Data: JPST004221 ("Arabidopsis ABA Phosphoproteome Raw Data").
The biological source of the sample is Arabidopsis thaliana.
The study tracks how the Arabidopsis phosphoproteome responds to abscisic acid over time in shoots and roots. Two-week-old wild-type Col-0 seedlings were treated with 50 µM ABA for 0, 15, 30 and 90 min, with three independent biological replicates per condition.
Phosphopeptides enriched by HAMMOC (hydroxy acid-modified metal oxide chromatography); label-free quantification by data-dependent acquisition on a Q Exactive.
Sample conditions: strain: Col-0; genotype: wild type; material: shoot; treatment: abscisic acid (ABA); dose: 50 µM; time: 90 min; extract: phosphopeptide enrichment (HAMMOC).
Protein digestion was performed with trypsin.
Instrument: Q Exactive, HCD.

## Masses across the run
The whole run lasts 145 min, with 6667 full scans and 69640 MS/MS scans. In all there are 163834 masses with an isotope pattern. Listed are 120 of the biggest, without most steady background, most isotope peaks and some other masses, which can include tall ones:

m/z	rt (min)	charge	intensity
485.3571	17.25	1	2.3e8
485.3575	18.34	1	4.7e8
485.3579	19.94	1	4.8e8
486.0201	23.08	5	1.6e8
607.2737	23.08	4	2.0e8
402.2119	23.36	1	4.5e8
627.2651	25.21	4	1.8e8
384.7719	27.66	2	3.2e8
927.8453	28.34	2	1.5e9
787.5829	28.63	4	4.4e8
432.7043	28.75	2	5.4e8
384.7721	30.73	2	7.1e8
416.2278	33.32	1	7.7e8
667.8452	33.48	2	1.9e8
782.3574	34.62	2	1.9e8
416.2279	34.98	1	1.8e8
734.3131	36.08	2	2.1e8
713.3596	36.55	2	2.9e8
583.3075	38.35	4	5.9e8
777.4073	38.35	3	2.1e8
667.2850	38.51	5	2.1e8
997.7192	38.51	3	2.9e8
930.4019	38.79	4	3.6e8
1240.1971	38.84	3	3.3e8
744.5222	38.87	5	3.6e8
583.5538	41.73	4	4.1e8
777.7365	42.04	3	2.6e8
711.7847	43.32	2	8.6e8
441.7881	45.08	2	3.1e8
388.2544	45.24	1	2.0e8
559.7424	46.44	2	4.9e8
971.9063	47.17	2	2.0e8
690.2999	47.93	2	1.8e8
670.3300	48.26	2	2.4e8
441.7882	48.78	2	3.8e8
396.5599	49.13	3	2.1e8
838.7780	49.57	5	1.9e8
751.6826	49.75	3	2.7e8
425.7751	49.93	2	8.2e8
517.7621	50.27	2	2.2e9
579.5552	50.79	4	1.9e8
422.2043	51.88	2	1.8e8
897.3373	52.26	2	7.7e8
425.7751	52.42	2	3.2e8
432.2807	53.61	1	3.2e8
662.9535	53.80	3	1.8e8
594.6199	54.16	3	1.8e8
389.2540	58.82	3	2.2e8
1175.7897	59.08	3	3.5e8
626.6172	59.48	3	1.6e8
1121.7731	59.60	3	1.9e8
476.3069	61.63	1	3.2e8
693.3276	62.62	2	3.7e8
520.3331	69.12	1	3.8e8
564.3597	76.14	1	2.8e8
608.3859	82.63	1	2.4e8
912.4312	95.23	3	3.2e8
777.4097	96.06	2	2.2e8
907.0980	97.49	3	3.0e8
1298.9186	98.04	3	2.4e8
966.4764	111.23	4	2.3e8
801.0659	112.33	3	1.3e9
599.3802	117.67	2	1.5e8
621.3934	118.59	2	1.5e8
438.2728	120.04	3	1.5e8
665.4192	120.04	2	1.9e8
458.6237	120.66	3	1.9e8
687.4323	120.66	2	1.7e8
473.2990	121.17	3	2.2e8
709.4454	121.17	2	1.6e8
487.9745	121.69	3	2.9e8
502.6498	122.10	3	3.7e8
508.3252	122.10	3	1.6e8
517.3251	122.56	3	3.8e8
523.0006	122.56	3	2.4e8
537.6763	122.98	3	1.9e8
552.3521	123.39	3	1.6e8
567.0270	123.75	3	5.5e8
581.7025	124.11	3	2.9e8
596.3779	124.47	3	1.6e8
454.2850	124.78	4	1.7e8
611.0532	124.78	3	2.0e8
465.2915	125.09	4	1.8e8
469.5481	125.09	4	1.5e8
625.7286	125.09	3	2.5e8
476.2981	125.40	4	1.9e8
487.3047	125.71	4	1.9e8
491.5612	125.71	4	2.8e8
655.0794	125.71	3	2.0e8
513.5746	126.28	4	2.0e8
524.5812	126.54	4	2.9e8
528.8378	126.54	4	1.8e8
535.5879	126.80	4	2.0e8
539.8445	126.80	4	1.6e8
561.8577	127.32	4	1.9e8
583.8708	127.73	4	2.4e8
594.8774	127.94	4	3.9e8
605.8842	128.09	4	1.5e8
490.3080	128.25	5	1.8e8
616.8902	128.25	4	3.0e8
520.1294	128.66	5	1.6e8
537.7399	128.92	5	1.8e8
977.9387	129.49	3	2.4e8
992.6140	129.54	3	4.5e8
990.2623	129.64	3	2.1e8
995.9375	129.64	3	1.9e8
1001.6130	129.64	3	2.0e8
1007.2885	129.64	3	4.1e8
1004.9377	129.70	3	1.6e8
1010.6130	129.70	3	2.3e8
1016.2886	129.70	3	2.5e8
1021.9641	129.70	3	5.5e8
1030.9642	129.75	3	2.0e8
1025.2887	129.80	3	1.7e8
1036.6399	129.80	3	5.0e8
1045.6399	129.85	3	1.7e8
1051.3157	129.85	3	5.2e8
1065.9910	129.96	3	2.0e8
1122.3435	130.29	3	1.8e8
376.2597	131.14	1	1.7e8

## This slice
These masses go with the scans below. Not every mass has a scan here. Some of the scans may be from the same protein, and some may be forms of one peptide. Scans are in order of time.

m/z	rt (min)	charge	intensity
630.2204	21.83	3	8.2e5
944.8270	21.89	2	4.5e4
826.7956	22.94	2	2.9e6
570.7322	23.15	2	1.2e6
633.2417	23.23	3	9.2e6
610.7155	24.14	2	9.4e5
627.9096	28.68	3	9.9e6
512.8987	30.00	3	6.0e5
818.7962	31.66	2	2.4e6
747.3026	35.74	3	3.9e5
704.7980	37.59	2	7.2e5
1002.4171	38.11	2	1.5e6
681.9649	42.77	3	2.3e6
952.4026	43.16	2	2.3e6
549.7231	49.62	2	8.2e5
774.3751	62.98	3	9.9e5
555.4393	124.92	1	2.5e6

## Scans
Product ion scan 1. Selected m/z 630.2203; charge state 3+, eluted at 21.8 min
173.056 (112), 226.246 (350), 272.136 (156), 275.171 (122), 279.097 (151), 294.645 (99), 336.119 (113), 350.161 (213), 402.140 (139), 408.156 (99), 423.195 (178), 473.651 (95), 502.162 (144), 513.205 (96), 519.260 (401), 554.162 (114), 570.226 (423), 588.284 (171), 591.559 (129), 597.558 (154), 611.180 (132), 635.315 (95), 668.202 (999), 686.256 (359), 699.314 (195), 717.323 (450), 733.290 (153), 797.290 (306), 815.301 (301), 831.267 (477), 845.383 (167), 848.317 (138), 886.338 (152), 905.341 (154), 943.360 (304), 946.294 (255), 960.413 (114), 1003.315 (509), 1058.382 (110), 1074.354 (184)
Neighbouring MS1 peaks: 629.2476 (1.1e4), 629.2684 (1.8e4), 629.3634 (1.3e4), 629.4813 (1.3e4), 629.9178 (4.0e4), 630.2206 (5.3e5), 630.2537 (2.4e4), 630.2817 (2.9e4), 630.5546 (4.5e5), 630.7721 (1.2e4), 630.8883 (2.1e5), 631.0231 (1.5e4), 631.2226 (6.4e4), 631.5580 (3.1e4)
Ion assignments: int(DG) 173.056; b2 272.136; y2 275.171; int(YD) 279.097; y5-H3PO4++ 294.645; int(GYD) 336.119; y6++ 408.156; y8-H3PO4++ 423.195; b8++ 473.651; b9++ 502.162; b5-H3PO4 513.205; y4 519.260; b4 554.162; b6-H3PO4 570.226; y5-H3PO4 588.284; precursor-H3PO4+++ 597.558; b5 611.180; b6 668.202; y5 686.256; y6-H3PO4 717.323; b7-H3PO4 733.290; y6-H2O 797.290; y6 815.301; b7 831.267; y8-H3PO4 845.383; b8-H3PO4 848.317; y7 886.338; b9-H3PO4 905.341; y8 943.360; b8 946.294; y9-H3PO4 960.413; b9 1003.315; y9 1058.382; b10 1074.354
Candidate: RDS(ph)DGGYDGAES(ph)PM(ox)QK
Reliability: firm

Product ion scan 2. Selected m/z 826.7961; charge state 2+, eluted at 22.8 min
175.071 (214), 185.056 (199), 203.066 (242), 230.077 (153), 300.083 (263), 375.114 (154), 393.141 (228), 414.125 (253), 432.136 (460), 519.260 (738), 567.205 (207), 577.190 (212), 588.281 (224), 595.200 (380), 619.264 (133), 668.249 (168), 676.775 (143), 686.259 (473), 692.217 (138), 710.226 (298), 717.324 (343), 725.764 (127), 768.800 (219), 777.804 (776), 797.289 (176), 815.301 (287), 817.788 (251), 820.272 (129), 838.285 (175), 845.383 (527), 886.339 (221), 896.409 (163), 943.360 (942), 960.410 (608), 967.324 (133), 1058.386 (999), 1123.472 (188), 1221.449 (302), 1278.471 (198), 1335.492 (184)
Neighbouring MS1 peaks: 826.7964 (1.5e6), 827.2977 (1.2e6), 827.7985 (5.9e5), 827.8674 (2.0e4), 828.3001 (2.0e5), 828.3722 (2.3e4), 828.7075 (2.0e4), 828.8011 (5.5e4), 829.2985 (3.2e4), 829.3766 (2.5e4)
Relative to scan 1, the neutral mass is about 236.06 Da lighter. Recurring here: scan 1's y4, y5, y6, y7, y8 and y9. Moved by the same mass: scan 1's b5 to 375.114 (b4 here), b6 to 432.136 (b5 here), b7 to 595.200 (b6 here), b8 to 710.226 (b7 here), b10 to 838.285 (b9 here).
Ion assignments: a2 175.071; b2-H2O 185.056; b2 203.066; int(DGG) 230.077; b3-H2O 300.083; b4 375.114; int(DGGY) 393.141; b5-H2O 414.125; b5 432.136; y4 519.260; a6 567.205; b6-H2O 577.190; y5-H3PO4 588.281; b6 595.200; y12-H3PO4++ 619.264; y12++ 668.249; y13-H3PO4++ 676.775; y5 686.259; b7-H2O 692.217; b7 710.226; y6-H3PO4 717.324; y13++ 725.764; precursor-H3PO4++ 777.804; y6-H2O 797.289; y6 815.301; precursor-H2O++ 817.788; b9-H2O 820.272; b9 838.285; y8-H3PO4 845.383; y7 886.339; y8 943.360; y9-H3PO4 960.410; b10 967.324; y9 1058.386; y10-H3PO4 1123.472; y10 1221.449; y11 1278.471; y12 1335.492
Candidate: DSDGGYDGAES(ph)PM(ox)QK
Reliability: firm

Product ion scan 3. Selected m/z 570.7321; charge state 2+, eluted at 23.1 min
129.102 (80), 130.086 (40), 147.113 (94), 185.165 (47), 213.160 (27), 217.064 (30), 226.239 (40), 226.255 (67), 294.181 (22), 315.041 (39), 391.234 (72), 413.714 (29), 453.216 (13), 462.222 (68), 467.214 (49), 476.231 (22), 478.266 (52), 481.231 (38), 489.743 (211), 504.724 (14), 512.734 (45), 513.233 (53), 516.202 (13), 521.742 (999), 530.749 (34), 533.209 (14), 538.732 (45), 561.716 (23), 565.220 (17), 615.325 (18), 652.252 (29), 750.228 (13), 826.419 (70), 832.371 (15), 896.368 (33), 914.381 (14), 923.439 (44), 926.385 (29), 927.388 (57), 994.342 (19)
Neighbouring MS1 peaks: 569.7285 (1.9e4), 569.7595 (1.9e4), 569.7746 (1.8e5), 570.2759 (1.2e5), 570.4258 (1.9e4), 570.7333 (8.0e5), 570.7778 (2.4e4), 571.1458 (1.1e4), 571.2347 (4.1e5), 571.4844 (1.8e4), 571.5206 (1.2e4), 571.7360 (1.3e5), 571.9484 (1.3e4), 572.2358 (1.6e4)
Ion assignments: y1-H2O 129.102; y1-NH3 130.086; y1 147.113; b2-H3PO4 217.064; y2 294.181; b2 315.041; y3 391.234; y7++ 413.714; y4 478.266; precursor-H3PO4++ 521.742; precursor-CH4SO++ 538.732; b5-H3PO4 565.220; y5 615.325; b6-H3PO4 652.252; b6 750.228; y7 826.419; b8-H3PO4 896.368; b8 994.342
Candidate: M(ox)S(ph)PNHSPFK
Reliability: firm

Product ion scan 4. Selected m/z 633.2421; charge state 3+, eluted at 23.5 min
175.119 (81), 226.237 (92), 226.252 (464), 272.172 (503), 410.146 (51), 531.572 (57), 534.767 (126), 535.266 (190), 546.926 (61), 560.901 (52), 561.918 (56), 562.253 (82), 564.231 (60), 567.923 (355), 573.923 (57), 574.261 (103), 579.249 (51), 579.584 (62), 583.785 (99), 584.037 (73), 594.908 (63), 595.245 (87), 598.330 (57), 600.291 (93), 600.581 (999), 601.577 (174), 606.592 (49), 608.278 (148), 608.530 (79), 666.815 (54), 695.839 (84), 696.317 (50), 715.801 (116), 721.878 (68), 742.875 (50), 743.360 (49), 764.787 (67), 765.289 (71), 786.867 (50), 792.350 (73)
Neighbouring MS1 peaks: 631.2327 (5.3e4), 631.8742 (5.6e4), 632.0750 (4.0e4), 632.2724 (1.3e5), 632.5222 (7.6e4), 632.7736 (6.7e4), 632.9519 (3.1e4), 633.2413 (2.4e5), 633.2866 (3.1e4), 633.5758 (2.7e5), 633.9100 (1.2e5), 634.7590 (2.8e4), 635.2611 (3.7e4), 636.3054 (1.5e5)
Ion assignments: y1 175.119; y2 272.172; y8++ 534.767; y5-H3PO4 598.330; precursor-H3PO4+++ 600.581; y5 696.317; y12-H3PO4++ 743.360; b12-H3PO4++ 764.787; b12-H3PO4++ M+1 765.289; y12++ 792.350
Candidate: M(ox)S(ph)PNHS(ph)PFKKES(ph)PR
Reliability: fair

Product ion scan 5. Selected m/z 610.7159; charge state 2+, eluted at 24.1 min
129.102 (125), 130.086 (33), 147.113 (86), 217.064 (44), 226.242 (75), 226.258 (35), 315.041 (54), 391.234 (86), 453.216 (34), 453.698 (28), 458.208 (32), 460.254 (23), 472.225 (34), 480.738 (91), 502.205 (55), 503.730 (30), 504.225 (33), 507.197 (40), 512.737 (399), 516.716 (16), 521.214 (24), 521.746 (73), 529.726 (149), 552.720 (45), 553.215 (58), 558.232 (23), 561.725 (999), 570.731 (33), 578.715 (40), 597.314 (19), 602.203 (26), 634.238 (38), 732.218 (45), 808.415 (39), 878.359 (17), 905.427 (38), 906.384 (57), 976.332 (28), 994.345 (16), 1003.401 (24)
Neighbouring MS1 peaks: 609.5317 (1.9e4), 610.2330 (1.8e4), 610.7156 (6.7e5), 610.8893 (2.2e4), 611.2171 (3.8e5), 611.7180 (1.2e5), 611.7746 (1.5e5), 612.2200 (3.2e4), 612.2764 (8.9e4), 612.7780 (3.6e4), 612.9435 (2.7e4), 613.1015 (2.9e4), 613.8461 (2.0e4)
Compared with scan 3, the neutral mass is about 79.97 Da heavier. The peaks in common include scan 3's b2, y1 and y3. Shifted by that mass, divided by the ion's charge: scan 3's y4 to 558.232, y7 to 906.384, y7++ to 453.698.
Ion assignments: y1-H2O 129.102; y1-NH3 130.086; y1 147.113; b2-H3PO4 217.064; b2 315.041; y3 391.234; y7++ 453.698; y4-H3PO4 460.254; y4 558.232; precursor-H3PO4++ 561.725; precursor-CH4SO++ 578.715; y5-H3PO4 597.314; precursor-NH3++ 602.203; b6-H3PO4 732.218; y7-H3PO4 808.415; y7 906.384; b8-H3PO4 976.332
Candidate: M(ox)S(ph)PNHS(ph)PFK
Reliability: firm

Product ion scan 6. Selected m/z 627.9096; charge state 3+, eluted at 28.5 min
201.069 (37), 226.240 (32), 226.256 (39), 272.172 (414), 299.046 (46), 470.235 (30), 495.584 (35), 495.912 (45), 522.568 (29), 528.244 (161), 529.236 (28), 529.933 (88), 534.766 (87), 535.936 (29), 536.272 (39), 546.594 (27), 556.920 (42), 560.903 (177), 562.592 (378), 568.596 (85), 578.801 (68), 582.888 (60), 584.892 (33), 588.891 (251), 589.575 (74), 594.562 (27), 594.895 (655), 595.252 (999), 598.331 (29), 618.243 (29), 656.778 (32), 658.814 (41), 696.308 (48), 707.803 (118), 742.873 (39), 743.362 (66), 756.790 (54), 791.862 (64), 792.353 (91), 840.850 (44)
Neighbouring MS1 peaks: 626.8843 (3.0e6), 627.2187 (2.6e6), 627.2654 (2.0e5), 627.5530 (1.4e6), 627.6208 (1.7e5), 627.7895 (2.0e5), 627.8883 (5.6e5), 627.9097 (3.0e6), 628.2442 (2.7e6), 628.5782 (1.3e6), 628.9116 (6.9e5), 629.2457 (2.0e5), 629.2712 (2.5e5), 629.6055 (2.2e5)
Ion assignments: b2-H3PO4 201.069; y2 272.172; b2 299.046; y4-H3PO4 470.235; y8++ 534.766; precursor-H3PO4+++ 595.252; y5-H3PO4 598.331; y5 696.308; b12-H3PO4++ 756.790
Candidate: MS(ph)PNHS(ph)PFKKES(ph)PR
Reliability: good

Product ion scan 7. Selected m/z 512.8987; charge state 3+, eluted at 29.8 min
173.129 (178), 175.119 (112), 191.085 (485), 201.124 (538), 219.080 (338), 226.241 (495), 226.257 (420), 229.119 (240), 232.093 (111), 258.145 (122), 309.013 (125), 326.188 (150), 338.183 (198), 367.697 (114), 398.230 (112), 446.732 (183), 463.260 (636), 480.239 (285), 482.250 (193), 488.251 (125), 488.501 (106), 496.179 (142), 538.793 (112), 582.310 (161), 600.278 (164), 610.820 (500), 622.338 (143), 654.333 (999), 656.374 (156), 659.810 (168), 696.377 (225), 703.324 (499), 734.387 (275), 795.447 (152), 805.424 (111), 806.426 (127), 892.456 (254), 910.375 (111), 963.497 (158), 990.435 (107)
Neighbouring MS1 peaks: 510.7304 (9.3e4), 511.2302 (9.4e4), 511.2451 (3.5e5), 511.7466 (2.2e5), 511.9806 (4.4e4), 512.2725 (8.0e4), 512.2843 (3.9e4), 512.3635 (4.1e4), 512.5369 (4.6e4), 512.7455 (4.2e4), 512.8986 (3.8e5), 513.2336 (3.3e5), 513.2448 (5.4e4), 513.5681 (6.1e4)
Ion assignments: int(SL-CO) 173.129; a2 191.085; int(SL) 201.124; b2 219.080; int(SGS) 232.093; int(GSL) 258.145; y7-H3PO4++ 367.697; y9-H3PO4++ 446.732; precursor-H3PO4+++ 480.239; y10-H3PO4++ 482.250; y11-H3PO4++ 538.793; y12-H3PO4++ 582.310; y13-H3PO4++ 610.820; y14-H3PO4++ 654.333; y13++ 659.810; y14++ 703.324; y7-H3PO4 734.387; y8-H3PO4 805.424; y9-H3PO4 892.456; y10-H3PO4 963.497; y9 990.435
Candidate: MSGSLASAGS(ph)VSM(ox)KK
Reliability: tentative
Close rivals: MSGSLASAGSVS(ph)M(ox)KK [tentative]
The site of the modification is ambiguous.

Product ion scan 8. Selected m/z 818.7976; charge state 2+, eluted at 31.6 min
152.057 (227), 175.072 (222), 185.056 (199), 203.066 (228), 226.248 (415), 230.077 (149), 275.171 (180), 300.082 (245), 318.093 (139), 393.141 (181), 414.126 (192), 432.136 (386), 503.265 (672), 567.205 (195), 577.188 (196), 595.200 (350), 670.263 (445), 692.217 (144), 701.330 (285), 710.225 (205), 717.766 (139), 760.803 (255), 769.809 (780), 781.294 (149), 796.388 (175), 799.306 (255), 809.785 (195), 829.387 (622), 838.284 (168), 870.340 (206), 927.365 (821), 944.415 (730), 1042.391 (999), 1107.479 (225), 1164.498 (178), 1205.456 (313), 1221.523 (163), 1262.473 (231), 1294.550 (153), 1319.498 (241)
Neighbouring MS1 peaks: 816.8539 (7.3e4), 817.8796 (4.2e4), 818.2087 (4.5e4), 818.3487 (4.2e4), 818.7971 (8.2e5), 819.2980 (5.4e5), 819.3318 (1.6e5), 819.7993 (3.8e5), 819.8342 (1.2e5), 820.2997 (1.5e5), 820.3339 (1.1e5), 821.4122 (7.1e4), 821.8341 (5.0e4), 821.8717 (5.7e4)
Compared with scan 2, the neutral mass is about 16.00 Da lighter. The peaks in common include that scan's b2, b5, b6, b7 and b9. Shifted by that mass: scan 2's y4 to 503.265, y5 to 670.263, y6 to 799.306, y7 to 870.340, y8 to 927.365.
Ion assignments: a2 175.072; b2-H2O 185.056; b2 203.066; int(DGG) 230.077; y2 275.171; b3-H2O 300.082; b3 318.093; int(DGGY) 393.141; b5-H2O 414.126; b5 432.136; y4 503.265; a6 567.205; b6-H2O 577.188; b6 595.200; y5 670.263; b7-H2O 692.217; y6-H3PO4 701.330; b7 710.225; y13++ 717.766; precursor-H3PO4++ 769.809; y6-H2O 781.294; y6 799.306; precursor-H2O++ 809.785; y8-H3PO4 829.387; b9 838.284; y7 870.340; y8 927.365; y9-H3PO4 944.415; y9 1042.391; y10-H3PO4 1107.479; y11-H3PO4 1164.498; y10 1205.456; y12-H3PO4 1221.523; y11 1262.473; y12 1319.498
Candidate: DSDGGYDGAES(ph)PMQK
Reliability: firm

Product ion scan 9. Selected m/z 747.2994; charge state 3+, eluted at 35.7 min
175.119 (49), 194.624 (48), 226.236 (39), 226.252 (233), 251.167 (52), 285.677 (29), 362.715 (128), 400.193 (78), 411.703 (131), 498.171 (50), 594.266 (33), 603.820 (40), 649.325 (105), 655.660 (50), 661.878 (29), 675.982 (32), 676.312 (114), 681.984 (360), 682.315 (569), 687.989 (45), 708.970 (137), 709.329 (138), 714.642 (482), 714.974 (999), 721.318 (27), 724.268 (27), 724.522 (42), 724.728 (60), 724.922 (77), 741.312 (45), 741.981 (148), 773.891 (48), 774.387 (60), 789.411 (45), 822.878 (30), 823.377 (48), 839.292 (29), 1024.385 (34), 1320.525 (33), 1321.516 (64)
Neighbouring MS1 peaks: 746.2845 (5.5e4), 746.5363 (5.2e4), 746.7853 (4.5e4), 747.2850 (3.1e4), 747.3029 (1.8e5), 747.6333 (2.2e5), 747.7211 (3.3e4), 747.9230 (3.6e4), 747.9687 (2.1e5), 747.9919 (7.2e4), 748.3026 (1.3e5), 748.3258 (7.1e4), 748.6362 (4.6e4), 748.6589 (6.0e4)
Ion assignments: y1 175.119; y3++ 194.624; y4++ 251.167; y5-H3PO4++ 285.677; y7-H3PO4++ 362.715; b4-H3PO4 400.193; y7++ 411.703; b4 498.171; precursor-H3PO4+++ 714.642; precursor-H3PO4+++ M+1 714.974; b6 724.268; y15-H3PO4++ 822.878; y15-H3PO4++ M+1 823.377; b18-H2O++ 1024.385; b12-H3PO4 1320.525
Candidate: SRSS(ph)PENGQVES(ph)PGS(ph)IGRR
Reliability: fair
Close rivals: S(ph)RSSPENGQVES(ph)PGS(ph)IGRR [speculative]; SRS(ph)SPENGQVES(ph)PGS(ph)IGRR [speculative]
The site of the modification is ambiguous.

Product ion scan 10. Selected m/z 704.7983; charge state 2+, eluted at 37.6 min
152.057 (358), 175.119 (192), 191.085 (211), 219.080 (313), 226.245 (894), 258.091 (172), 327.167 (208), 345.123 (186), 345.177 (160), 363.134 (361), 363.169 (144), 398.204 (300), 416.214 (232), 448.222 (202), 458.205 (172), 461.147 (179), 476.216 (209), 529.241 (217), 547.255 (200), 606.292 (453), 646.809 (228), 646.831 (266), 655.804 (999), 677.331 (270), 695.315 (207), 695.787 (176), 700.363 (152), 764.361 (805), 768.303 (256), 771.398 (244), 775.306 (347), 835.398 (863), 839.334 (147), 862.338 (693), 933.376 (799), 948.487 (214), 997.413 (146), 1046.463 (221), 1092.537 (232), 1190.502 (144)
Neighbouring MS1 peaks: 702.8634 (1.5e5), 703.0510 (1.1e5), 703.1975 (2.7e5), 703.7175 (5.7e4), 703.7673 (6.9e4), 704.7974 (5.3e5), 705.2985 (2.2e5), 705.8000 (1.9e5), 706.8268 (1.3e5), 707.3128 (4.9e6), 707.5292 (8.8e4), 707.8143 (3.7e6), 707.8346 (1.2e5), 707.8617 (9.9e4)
Ion assignments: a2 191.085; b2 219.080; b3-H2O 258.091; b4-H2O 345.123; int(SGSL) 345.177; b4 363.134; y3-H3PO4 363.169; a5 448.222; b5-H2O 458.205; y3 461.147; b5 476.216; b6-H2O 529.241; b6 547.255; y6-H3PO4 606.292; precursor-H3PO4++ 655.804; y7-H3PO4 677.331; precursor-H2O++ 695.787; y8-H3PO4 764.361; y7 775.306; y9-H3PO4 835.398; y8 862.338; y9 933.376; y10-H3PO4 948.487; y10 1046.463; y12-H3PO4 1092.537
Candidate: MSGSLASAGSVS(ph)M(ox)K
Reliability: good

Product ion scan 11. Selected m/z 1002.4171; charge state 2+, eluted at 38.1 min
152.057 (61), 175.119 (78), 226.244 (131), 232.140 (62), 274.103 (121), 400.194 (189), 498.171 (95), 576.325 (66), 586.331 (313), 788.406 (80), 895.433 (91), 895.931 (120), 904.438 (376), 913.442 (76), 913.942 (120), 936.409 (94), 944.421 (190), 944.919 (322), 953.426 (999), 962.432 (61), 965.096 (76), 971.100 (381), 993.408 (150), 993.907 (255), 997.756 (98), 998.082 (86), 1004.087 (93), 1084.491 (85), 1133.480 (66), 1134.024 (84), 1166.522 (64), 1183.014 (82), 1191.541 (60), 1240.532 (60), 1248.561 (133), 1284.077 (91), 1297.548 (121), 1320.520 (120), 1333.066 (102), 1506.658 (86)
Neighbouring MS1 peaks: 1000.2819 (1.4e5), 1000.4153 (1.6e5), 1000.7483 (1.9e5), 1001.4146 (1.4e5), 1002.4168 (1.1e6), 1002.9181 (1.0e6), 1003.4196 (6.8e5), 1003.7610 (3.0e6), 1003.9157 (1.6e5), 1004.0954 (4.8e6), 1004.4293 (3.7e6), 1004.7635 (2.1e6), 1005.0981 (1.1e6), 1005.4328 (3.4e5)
Ion assignments: y1 175.119; y2 232.140; b4-H3PO4 400.194; b4 498.171; y6 586.331; precursor-H3PO4++ 953.426; precursor-H2O++ 993.408; precursor-NH3++ 993.907; y11 1166.522; b12-H3PO4 1320.520; y14 1506.658
Candidate: SRSS(ph)PENGQVES(ph)PGSIGR
Reliability: fair
Close rivals: S(ph)RSSPENGQVES(ph)PGSIGR [speculative]; SRS(ph)SPENGQVES(ph)PGSIGR [speculative]
The site of the modification is ambiguous.

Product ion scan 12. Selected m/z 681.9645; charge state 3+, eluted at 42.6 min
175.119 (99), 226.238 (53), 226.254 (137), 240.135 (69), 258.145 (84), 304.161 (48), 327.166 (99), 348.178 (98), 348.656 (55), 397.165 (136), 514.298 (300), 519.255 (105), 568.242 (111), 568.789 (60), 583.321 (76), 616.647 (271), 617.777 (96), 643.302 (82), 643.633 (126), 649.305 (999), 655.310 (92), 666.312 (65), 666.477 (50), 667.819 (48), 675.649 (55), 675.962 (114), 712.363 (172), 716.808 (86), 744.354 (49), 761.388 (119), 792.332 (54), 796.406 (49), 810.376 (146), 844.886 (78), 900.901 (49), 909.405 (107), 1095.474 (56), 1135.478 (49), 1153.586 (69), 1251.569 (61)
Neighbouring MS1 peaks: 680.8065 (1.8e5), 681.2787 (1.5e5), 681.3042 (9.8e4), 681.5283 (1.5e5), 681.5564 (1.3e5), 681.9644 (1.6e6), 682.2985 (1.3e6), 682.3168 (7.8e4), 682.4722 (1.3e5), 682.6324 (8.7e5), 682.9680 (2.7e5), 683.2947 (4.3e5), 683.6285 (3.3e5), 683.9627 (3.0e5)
Ion assignments: y1 175.119; b2-H2O 240.135; b2 258.145; y2 304.161; b3-H3PO4 327.166; b6-H3PO4++ 348.178; b6++ 397.165; y4 514.298; b10-H3PO4++ 519.255; b10++ 568.242; b11-H3PO4++ 568.789; y5-H3PO4 583.321; b11++ 617.777; precursor-H3PO4+++ 649.305; precursor-H2O+++ 675.962; y6-H3PO4 712.363; b13-H3PO4++ 716.808; y14-H3PO4++ 761.388; y6-H2O 792.332; y14++ 810.376; y15-H3PO4++ 844.886; y7 909.405; y9 1095.474; b10 1135.478; y11-H3PO4 1153.586; y11 1251.569
Candidate: KES(ph)PRN(deam)GVGEVES(ph)PIER
Reliability: good

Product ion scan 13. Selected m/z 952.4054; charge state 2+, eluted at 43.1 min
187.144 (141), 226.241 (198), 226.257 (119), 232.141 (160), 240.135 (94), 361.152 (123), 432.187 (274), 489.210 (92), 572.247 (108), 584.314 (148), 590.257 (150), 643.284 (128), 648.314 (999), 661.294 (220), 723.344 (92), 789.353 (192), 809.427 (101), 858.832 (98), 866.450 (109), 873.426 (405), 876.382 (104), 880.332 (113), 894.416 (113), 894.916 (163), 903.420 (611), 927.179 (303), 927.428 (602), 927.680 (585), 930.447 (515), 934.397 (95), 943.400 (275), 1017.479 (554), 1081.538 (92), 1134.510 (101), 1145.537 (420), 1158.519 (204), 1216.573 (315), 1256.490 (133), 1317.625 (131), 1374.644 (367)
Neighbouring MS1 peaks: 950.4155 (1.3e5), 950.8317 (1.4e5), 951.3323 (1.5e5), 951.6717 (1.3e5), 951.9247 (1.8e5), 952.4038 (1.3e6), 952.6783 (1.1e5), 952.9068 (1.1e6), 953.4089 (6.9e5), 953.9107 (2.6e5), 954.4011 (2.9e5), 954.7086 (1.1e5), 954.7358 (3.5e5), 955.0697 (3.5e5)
Ion assignments: y2 232.141; b4-H3PO4 361.152; b5-H3PO4 432.187; b6-H3PO4 489.210; y6-CH4SO 584.314; b7-H3PO4 590.257; y6 648.314; b8-H3PO4 661.294; y16++ 723.344; b9-H3PO4 789.353; y9-CH4SO 809.427; y10-CH4SO 866.450; y9 873.426; b10-H3PO4 876.382; precursor-H3PO4++ 903.420; y10 930.447; precursor-H2O++ 943.400; y11 1017.479; y12-CH4SO 1081.538; y12 1145.537; b14-H3PO4 1158.519; y13 1216.573; b14 1256.490; y14 1317.625; y15 1374.644
Candidate: S(ph)GSFAGTAQSGPGAPM(ox)ATGR
Reliability: tentative
Close rivals: SGS(ph)FAGTAQSGPGAPM(ox)ATGR [tentative]
The site of the modification is ambiguous.

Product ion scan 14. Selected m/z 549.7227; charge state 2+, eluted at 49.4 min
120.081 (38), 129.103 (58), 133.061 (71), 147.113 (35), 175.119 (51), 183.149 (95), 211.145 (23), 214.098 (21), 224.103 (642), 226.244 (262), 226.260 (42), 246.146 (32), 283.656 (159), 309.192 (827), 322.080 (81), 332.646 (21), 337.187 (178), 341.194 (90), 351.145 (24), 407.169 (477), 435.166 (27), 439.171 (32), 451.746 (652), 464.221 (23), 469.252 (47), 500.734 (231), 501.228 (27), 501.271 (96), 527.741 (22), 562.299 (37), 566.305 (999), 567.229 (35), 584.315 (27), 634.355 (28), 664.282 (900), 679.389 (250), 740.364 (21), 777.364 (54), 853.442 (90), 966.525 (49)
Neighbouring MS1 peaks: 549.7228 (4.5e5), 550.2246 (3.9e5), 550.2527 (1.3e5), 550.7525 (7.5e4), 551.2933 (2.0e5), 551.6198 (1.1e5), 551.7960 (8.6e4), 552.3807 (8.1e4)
Ion assignments: y1 175.119; int(PI-CO) 183.149; int(PI) 211.145; b3-H3PO4 224.103; y6-H3PO4++ 283.656; b3 322.080; y6++ 332.646; b4-H3PO4 337.187; y3-H3PO4 341.194; a4 407.169; b4 435.166; y3 439.171; y5-H3PO4 469.252; precursor-H3PO4++ 500.734; b7-H3PO4 562.299; y6-H3PO4 566.305; y5 567.229; y6 664.282; y7-H3PO4 679.389; y7 777.364
Candidate: S(ph)GPIPGAPS(ph)R
Reliability: firm

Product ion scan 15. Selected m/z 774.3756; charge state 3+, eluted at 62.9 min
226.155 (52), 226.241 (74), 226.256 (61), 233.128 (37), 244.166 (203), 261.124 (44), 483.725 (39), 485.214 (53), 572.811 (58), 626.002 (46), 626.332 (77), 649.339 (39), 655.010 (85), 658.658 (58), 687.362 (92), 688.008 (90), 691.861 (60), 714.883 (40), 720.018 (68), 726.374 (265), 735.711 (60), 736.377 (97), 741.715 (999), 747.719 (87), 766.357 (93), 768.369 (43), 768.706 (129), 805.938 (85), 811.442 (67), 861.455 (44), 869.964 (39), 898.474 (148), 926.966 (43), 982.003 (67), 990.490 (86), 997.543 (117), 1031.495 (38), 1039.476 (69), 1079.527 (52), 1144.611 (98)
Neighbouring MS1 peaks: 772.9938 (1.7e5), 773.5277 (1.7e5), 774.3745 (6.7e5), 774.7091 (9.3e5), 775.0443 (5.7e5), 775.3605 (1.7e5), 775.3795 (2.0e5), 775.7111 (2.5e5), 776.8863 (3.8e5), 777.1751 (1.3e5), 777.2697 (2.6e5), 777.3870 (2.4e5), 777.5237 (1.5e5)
Ion assignments: y2-H2O 226.155; a2 233.128; y2 244.166; b2 261.124; b9-H3PO4++ 483.725; b4 485.214; y10++ 572.811; y17+++ 658.658; y13++ 714.883; y19+++ 720.018; precursor-H3PO4+++ 741.715; precursor-H2O+++ 768.369; precursor-NH3+++ 768.706; y15-H3PO4++ 805.938; y7 811.442; y16-H3PO4++ 869.964; y8 898.474; y18-H3PO4++ 982.003; b18-H3PO4++ 990.490; y9 997.543; b18++ 1039.476; y19++ 1079.527; y10 1144.611
Candidate: YPSHQLS(ph)NGLFVSGRPEQPK
Reliability: firm

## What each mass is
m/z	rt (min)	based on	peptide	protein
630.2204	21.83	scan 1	RDS(ph)DGGYDGAES(ph)PM(ox)QK	RS40
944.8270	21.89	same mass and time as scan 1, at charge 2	RDS(ph)DGGYDGAES(ph)PM(ox)QK	RS40
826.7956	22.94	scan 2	DSDGGYDGAES(ph)PM(ox)QK	RS40
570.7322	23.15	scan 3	M(ox)S(ph)PNHSPFK	RS40
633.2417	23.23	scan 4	M(ox)S(ph)PNHS(ph)PFKKES(ph)PR (uncertain)	RS40, if the peptide is right
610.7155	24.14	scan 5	M(ox)S(ph)PNHS(ph)PFK	RS40
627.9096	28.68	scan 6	MS(ph)PNHS(ph)PFKKES(ph)PR	RS40
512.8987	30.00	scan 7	MSGSLASAGS(ph)VSM(ox)KK (site uncertain)	At1g16860
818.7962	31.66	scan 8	DSDGGYDGAES(ph)PMQK	RS40
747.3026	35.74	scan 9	SRSS(ph)PENGQVES(ph)PGS(ph)IGRR (site uncertain)	RS40
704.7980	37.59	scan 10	MSGSLASAGSVS(ph)M(ox)K	At1g16860
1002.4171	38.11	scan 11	SRSS(ph)PENGQVES(ph)PGSIGR (site uncertain)	RS40
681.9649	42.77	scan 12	KES(ph)PRN(deam)GVGEVES(ph)PIER	RS40
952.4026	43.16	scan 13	S(ph)GSFAGTAQSGPGAPM(ox)ATGR (site uncertain)	At1g16860
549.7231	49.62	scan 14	S(ph)GPIPGAPS(ph)R	At1g16860
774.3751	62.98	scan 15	YPSHQLS(ph)NGLFVSGRPEQPK	At1g16860
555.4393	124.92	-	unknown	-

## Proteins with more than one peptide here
- Scans 1, 2, 3, 5, 6, 8, 9, 11 and 12: 7 peptides of Serine/arginine-rich splicing factor RS40 (RS40, P92965). These scans cover residues 277-302 and 306-339 of its 350 residues. Scan 4 may belong here too.
- Scans 7, 10, 13, 14 and 15: 5 peptides of Uncharacterized membrane protein At1g16860 (At1g16860, Q9FZ45). These scans cover residues 5-24 and 64-108 of its 474 residues.